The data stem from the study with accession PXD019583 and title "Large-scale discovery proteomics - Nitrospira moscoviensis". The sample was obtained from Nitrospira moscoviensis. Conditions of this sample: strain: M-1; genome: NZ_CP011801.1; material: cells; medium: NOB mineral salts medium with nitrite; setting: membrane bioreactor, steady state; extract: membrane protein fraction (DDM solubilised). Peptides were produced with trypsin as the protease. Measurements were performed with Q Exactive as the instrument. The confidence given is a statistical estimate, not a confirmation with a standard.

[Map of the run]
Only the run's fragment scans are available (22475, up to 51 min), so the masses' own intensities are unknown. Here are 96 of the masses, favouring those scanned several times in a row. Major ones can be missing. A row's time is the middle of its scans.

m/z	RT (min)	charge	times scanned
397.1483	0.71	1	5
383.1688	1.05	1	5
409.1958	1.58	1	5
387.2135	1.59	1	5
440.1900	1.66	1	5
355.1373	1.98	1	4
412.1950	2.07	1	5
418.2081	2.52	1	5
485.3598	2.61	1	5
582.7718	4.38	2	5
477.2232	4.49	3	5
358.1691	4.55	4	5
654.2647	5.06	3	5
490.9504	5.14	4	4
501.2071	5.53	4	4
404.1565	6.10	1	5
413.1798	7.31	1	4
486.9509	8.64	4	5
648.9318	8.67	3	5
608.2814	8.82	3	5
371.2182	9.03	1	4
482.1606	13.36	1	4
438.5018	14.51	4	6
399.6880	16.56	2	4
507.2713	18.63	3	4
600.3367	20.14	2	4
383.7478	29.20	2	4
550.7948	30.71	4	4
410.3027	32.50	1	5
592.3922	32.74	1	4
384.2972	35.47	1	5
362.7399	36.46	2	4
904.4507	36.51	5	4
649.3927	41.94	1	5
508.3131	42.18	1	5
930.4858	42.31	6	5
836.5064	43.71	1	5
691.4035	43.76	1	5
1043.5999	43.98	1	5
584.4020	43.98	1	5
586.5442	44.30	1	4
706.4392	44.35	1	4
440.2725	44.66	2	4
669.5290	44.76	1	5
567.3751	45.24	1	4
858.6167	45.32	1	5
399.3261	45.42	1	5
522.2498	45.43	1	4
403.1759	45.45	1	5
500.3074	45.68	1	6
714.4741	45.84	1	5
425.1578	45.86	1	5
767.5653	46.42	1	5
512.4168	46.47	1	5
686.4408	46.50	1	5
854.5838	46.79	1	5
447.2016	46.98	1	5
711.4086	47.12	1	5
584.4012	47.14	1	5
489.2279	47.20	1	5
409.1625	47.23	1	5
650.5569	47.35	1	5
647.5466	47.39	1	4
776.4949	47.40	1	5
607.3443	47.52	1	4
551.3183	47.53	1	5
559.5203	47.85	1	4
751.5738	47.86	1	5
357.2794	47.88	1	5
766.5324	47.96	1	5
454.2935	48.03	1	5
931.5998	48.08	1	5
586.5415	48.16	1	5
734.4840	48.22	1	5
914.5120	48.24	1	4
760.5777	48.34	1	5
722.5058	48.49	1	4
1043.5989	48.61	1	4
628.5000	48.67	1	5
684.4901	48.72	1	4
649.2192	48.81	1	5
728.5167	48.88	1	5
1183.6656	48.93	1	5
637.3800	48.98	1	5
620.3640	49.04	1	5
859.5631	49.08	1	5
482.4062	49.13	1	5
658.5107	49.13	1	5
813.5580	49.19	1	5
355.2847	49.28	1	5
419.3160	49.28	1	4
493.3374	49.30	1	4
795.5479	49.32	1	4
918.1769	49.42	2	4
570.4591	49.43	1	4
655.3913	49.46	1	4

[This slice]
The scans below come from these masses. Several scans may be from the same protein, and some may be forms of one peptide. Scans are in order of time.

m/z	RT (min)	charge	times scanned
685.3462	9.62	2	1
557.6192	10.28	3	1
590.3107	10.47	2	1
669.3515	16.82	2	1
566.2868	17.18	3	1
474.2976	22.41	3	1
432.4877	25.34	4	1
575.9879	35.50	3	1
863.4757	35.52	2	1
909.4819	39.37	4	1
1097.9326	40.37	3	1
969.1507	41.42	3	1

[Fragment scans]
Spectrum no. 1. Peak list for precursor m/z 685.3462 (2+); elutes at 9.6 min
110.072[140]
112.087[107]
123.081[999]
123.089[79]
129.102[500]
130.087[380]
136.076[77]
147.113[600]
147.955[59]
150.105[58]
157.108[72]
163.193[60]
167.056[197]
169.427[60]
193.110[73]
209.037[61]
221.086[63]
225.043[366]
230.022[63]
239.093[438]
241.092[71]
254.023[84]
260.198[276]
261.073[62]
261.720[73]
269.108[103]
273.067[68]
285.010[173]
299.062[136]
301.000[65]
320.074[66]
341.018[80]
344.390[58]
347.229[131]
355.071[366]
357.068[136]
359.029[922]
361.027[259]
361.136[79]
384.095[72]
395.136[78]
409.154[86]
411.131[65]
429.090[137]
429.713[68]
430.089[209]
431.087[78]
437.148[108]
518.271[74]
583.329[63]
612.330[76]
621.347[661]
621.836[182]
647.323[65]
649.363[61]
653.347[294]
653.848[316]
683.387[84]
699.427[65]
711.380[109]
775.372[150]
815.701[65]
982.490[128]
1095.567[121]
Peak identities:
147.113  y1 +K
260.198  y2 +L
347.229  y3 +S
518.271  b4
647.323  b5 +E
775.372  b6 +Q
129.102  y1-H2O
130.087  y1-NH3
711.380  b6-CH4SO
653.347  p-CH4SO^2
112.087  imm(R-NH3)
653.848  p-CH4SO^2+i
Likeliest peptide: RM(+15.99)LTEQM(+15.99)TSLK (near certain, 99%)
From: ATP-dependent zinc metalloprotease FtsH (ftsH, A0A0K2GB75)

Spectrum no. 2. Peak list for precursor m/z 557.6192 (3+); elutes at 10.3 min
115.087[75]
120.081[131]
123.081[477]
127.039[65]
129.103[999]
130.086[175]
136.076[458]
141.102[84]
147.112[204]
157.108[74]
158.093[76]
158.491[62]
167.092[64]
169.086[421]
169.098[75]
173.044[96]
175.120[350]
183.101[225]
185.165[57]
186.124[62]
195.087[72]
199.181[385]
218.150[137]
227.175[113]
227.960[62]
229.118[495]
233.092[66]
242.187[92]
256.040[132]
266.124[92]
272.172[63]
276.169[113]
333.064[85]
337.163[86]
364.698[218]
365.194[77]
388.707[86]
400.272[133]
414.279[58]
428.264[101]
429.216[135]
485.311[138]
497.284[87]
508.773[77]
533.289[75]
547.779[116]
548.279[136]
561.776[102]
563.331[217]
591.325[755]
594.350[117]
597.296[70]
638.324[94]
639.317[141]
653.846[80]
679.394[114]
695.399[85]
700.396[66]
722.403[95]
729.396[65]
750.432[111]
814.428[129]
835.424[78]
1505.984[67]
Peak identities:
147.112  y1 +K
218.150  y2 +A
814.428  y8
428.264  b4
591.325  b5 +Y
364.698  b6^2 +H
429.216  b7^2 +E
561.776  b10^2 +AGH
597.296  b11^2 +A
653.846  b12^2 +L
129.103  y1-H2O
130.086  y1-NH3
485.311  y5-CH4SO
679.394  y7-CH4SO
750.432  y8-CH4SO
120.081  b2-NH3^2
563.331  a5
266.124  internal-AGH
337.163  internal-AGHA
136.076  imm(Y)
Likeliest peptide: RVTAYHEAGHALM(+15.99)AK (near certain, 99%)
From: ATP-dependent zinc metalloprotease FtsH (ftsH, A0A0K2GB75)

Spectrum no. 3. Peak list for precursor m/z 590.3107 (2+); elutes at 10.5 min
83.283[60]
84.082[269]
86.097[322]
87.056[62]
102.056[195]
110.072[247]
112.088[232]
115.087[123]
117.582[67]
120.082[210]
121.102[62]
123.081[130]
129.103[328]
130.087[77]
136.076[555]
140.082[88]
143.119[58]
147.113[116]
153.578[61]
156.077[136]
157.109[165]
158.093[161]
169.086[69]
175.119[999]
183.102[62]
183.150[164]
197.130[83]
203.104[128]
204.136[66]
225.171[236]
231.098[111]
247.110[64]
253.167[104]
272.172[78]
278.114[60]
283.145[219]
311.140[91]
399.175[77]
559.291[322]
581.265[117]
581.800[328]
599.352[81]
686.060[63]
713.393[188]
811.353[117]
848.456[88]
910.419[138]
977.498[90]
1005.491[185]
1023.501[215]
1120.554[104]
Peak identities:
175.119  y1 +R
581.265  y4 +NYE
811.353  y6 +TE
910.419  y7 +V
1023.501  y8 +L
599.352  b5
713.393  b6 +N
1005.491  b8 +YE
157.109  y1-H2O
158.093  y1-NH3
253.167  b2-NH3
977.498  a8
581.800  p-NH3^2
203.104  internal-TE-CO
231.098  internal-TE
278.114  internal-NY
86.097  imm(L/I)
87.056  imm(N)
102.056  imm(E)
112.088  imm(R-NH3)
136.076  imm(Y)
Likeliest peptide: RLVTENYER (near certain, 99%)
From: ATP-dependent zinc metalloprotease FtsH (ftsH, A0A0K2GB75)

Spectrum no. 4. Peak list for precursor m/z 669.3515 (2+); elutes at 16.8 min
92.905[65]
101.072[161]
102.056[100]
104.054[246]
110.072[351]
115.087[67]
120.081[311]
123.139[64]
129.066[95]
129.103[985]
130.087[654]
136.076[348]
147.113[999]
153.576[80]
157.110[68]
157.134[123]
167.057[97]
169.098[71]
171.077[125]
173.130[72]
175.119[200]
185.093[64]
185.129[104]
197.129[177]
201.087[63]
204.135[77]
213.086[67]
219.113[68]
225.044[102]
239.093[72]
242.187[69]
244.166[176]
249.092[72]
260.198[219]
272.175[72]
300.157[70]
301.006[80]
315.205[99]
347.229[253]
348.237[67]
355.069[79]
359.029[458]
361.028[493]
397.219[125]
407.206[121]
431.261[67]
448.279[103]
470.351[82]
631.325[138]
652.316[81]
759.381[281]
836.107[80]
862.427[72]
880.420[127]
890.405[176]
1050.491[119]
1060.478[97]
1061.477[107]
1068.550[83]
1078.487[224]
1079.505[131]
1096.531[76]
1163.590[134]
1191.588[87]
Relative to scan 1, this peptide measures about 31.99 Da lighter. Recurring here: scan 1's y1, y2 and y3.
Peak identities:
147.113  y1 +K
260.198  y2 +L
347.229  y3 +S
448.279  y4 +T
631.325  b5
759.381  b6 +Q
1078.487  b9 +MTS
1191.588  b10 +L
129.103  y1-H2O
130.087  y1-NH3
242.187  y2-H2O
1163.590  y10-H2O
1060.478  b9-H2O
1061.477  b9-NH3
101.072  imm(Q)
102.056  imm(E)
104.054  imm(M)
Likeliest peptide: RMLTEQMTSLK (near certain, 99%)
From: ATP-dependent zinc metalloprotease FtsH (ftsH, A0A0K2GB75)

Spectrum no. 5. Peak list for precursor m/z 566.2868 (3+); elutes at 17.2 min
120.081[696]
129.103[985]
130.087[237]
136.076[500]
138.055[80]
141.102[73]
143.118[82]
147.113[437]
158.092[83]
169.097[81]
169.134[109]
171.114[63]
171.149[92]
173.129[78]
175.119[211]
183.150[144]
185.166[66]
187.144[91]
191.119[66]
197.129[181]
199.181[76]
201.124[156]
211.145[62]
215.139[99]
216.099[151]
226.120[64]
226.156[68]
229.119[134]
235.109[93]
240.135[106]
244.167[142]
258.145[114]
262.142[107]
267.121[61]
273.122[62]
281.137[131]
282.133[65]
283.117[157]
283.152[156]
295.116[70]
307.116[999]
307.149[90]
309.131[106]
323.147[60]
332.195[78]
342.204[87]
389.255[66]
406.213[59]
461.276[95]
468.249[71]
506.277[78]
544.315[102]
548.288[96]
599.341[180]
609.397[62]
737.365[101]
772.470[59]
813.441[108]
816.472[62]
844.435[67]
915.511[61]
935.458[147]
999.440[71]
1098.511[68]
Peak identities:
147.113  y1 +K
262.142  y2 +D
461.276  y4 +AK
999.440  y8
1098.511  y9 +V
258.145  b2 +KE
599.341  b5 +VEI
813.441  b7 +VD
129.103  y1-H2O
130.087  y1-NH3
240.135  b2-H2O
468.249  b4-H2O
342.204  internal-VEI
120.081  imm(F)
Likeliest peptide: KEVEIVDFEM(+15.99)AKDK (near certain, 99%)
From: ATP-dependent zinc metalloprotease FtsH (ftsH, A0A0K2GB75)

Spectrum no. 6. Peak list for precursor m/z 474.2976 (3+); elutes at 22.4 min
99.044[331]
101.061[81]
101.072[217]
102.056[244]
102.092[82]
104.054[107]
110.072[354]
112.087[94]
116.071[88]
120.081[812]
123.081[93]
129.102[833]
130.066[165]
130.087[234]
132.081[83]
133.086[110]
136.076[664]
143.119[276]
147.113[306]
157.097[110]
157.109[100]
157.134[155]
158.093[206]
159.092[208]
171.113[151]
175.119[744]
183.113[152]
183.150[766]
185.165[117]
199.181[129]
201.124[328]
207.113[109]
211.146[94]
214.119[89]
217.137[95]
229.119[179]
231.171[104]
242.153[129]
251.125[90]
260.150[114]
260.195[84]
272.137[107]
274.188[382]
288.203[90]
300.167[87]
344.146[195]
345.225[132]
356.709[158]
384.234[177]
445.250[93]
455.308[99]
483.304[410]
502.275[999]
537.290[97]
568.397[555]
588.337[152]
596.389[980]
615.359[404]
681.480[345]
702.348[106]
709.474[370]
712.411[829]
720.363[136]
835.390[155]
Peak identities:
175.119  y1 +R
445.250  y4 +GVN
502.275  y5 +G
615.359  y6 +I
712.411  y7 +P
356.709  y7^2
384.234  b3 +RNI
483.304  b4 +V
242.153  b4^2
596.389  b5 +I
709.474  b6 +I
157.109  y1-H2O
158.093  y1-NH3
272.137  y2-NH3
455.308  a4
568.397  a5
681.480  a6
214.119  internal-GGV
112.087  imm(R-NH3)
Likeliest peptide: RNIVIIPIGGVNR (near certain, 99%)
From: Putative amino acid permease YdaO (ydaO, A0A0K2GGT7)

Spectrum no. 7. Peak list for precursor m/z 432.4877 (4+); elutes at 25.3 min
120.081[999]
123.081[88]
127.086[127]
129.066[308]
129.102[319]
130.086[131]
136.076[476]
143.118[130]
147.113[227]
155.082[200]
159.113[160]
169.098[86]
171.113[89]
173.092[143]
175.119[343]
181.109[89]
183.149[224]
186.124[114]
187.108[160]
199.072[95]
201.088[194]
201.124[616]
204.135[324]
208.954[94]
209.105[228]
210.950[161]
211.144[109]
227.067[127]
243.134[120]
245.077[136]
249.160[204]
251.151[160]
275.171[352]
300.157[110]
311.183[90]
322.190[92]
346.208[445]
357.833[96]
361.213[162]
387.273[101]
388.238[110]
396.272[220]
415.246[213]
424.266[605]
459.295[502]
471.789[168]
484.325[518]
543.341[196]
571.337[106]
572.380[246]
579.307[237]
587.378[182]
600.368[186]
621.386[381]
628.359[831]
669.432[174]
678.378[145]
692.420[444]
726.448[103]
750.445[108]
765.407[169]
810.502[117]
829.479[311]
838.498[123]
Peak identities:
175.119  y1 +R
387.273  y3 +LV
484.325  y4 +P
621.386  y5 +H
692.420  y6 +A
829.479  y7 +H
415.246  y7^2
471.789  y8^2 +I
129.066  b2 +GA
Likeliest peptide: GAEDIEAVIHAHPLVR (near certain, 99%)
From: Iron-containing redox enzyme family protein (NITMOv2_2372, A0A0K2GDV4)
Likely co-fragmented peptide: RPGLFGPLLAAGK/3 at m/z 432.93, with y1 147.113, y2 204.135, y3 275.171, b3 311.183, y4 346.208, b4 424.266, y5 459.295, b5 571.337, y6 572.380, b6 628.359, y7 669.432, b8 838.498

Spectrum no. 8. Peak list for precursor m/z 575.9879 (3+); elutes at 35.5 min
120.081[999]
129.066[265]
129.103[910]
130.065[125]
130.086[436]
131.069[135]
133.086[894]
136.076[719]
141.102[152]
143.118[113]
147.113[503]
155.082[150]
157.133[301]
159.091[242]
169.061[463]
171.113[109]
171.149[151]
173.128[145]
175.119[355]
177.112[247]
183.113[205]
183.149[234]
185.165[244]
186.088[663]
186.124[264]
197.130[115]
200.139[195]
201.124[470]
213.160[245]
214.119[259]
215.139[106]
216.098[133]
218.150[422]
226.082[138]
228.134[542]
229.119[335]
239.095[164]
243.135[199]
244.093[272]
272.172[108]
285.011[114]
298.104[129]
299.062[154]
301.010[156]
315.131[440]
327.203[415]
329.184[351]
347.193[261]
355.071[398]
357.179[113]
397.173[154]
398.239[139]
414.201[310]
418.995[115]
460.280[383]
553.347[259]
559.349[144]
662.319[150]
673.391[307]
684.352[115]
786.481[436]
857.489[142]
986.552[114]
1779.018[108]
Peak identities:
147.113  y1 +K
218.150  y2 +A
347.193  y3 +E
460.280  y4 +I
559.349  y5 +V
673.391  y6 +N
786.481  y7 +L
986.552  y9 +EA
186.088  b2 +GQ
315.131  b3 +E
414.201  b4 +V
129.103  y1-H2O
130.086  y1-NH3
200.139  y2-H2O
201.124  y2-NH3
329.184  y3-H2O
169.061  b2-NH3
298.104  b3-NH3
397.173  b4-NH3
327.203  internal-VLN
357.179  internal-QEV
398.239  internal-ALNV
Likeliest peptide: GQEVVLNEALNVIEAK (near certain, 99%)
From: Proteasome-associated ATPase (arc, A0A0K2GG68)

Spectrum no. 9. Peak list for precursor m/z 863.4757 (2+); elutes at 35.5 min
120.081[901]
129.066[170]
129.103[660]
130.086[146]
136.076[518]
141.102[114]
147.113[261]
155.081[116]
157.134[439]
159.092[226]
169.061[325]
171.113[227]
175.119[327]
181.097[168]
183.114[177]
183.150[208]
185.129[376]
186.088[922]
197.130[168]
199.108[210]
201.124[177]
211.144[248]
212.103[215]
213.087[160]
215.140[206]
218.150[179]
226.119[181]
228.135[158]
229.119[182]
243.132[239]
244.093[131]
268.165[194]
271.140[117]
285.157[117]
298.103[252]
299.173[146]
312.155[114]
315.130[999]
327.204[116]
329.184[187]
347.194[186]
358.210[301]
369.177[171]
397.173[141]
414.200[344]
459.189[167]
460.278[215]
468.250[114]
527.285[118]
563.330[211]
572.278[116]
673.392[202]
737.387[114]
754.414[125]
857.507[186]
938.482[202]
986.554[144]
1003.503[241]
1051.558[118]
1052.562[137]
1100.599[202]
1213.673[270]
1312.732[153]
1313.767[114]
Same neutral mass as scan 8, at another charge and at about the same time. Shared peaks include that scan's b3, b4, y1, y2, y3, y4, y6 and y9.
Peak identities:
147.113  y1 +K
218.150  y2 +A
347.194  y3 +E
460.278  y4 +I
673.392  y6 +NV
857.507  y8 +AL
986.554  y9 +E
1100.599  y10 +N
1213.673  y11 +L
186.088  b2 +GQ
315.130  b3 +E
414.200  b4 +V
129.103  y1-H2O
130.086  y1-NH3
201.124  y2-NH3
329.184  y3-H2O
169.061  b2-NH3
298.103  b3-NH3
397.173  b4-NH3
299.173  internal-ALN
327.204  internal-VLN
Likeliest peptide: GQEVVLNEALNVIEAK (near certain, 99%)
From: Proteasome-associated ATPase (arc, A0A0K2GG68)

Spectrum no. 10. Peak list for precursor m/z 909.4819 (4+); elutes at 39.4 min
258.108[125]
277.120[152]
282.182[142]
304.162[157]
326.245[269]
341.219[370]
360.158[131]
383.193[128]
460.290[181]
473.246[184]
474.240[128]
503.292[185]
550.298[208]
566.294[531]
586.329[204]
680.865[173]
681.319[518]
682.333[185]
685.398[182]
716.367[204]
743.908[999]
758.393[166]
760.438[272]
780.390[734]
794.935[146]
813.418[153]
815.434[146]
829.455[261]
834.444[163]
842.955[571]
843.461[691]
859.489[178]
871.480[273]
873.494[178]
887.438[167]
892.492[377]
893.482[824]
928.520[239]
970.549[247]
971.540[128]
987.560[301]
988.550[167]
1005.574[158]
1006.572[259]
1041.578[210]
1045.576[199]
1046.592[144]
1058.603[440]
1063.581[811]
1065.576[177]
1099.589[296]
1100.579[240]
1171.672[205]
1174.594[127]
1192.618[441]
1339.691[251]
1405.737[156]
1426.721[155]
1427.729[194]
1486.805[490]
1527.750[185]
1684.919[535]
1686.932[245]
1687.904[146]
Peak identities: nothing assigned
Likeliest peptide: no peptide assigned

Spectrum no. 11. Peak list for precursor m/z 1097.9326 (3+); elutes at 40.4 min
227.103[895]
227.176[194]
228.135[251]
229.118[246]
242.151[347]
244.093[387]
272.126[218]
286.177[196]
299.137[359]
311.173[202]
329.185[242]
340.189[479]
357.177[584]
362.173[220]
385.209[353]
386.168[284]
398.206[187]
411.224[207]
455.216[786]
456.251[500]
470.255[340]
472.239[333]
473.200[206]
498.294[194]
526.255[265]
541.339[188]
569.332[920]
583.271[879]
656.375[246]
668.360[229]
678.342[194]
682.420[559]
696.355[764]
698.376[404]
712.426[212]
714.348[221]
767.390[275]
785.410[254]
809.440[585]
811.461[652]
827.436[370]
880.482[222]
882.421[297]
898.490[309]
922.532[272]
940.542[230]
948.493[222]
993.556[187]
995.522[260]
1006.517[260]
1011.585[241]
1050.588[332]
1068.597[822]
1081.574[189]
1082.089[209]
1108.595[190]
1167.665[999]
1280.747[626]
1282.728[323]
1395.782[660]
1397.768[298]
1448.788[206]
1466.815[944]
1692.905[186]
Peak identities:
286.177  y3 +VPA
385.209  b4
456.251  b5 +A
569.332  b6 +L
682.420  b7 +L
811.461  b8 +E
1068.597  b10 +KE
1167.665  b11 +V
1280.747  b12 +L
1395.782  b13 +D
1466.815  b14 +A
1692.905  b16 +PE
1081.574  b20^2
922.532  b9-NH3
1050.588  b10-H2O
1448.788  b14-H2O
541.339  a6
272.126  internal-AEA
311.173  internal-LQS-H2O
329.185  internal-LQS
340.189  internal-PEI
357.177  internal-IDQ
411.224  internal-APEI
455.216  internal-PEID
583.271  internal-PEIDQ
696.355  internal-PEIDQI
Likeliest peptide: ALAEALLEKEVLDAPEIDQILLQSSSQTVPA (very likely, 90%)
From: ATP-dependent zinc metalloprotease FtsH (ftsH, A0A0K2GB75)

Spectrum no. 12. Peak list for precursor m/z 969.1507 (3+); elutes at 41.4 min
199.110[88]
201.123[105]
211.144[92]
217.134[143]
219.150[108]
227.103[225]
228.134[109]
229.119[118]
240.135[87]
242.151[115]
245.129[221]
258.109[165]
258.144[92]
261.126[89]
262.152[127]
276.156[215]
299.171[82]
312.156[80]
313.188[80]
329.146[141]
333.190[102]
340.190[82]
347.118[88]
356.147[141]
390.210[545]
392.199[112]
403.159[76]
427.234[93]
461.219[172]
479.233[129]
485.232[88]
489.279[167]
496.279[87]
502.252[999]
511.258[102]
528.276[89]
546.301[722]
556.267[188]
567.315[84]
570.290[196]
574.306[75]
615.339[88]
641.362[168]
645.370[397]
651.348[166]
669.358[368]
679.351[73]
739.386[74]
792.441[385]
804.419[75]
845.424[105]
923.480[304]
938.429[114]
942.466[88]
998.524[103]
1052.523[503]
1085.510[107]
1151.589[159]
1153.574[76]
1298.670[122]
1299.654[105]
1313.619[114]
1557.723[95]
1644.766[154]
Peak identities:
262.152  y2 +SR
333.190  y3 +A
390.210  y4 +G
489.279  y5 +V
546.301  y6 +G
645.370  y7 +V
792.441  y8 +F
923.480  y9 +M
1052.523  y10 +E
1151.589  y11 +V
1298.670  y12 +F
1644.766  y16
313.188  b4
570.290  b7 +EAG
669.358  b8 +V
651.348  b8-H2O
641.362  a8
201.123  internal-SI
217.134  internal-PF-CO
228.134  internal-AGV
229.119  internal-VE
240.135  internal-ISG-H2O
242.151  internal-IAG
245.129  internal-PF
258.109  internal-AGE
258.144  internal-ISG
329.146  internal-AGEA
347.118  internal-SGSD
392.199  internal-PFF
479.233  internal-PFFS
679.351  internal-PFFSIS
Likeliest peptide: AIAGEAGVPFFSISGSDFVEMFVGVGASR as its M+1 isotope (near certain, 99%)
From: ATP-dependent zinc metalloprotease FtsH (ftsH, A0A0K2GB75)

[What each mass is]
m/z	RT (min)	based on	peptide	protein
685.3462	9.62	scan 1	RM(+15.99)LTEQM(+15.99)TSLK	ftsH
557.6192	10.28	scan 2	RVTAYHEAGHALM(+15.99)AK	ftsH
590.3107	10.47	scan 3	RLVTENYER	ftsH
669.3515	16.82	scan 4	RMLTEQMTSLK	ftsH
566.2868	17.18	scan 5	KEVEIVDFEM(+15.99)AKDK	ftsH
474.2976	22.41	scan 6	RNIVIIPIGGVNR	ydaO
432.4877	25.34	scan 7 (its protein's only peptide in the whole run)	GAEDIEAVIHAHPLVR	Iron-containing redox enzyme family protein (A0A0K2GDV4) (rests on one peptide)
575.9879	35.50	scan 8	GQEVVLNEALNVIEAK	arc
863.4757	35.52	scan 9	GQEVVLNEALNVIEAK	arc
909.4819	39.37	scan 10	unlabelled	-
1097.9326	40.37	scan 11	ALAEALLEKEVLDAPEIDQILLQSSSQTVPA	ftsH
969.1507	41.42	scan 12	AIAGEAGVPFFSISGSDFVEMFVGVGASR as its M+1 isotope	ftsH

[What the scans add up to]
- Scans 1, 2, 3, 4, 5, 11 and 12: 6 peptides of ATP-dependent zinc metalloprotease FtsH (ftsH, A0A0K2GB75). These scans cover residues 206-234, 380-393, 411-425, 551-559 and 562-603 of its 603 residues.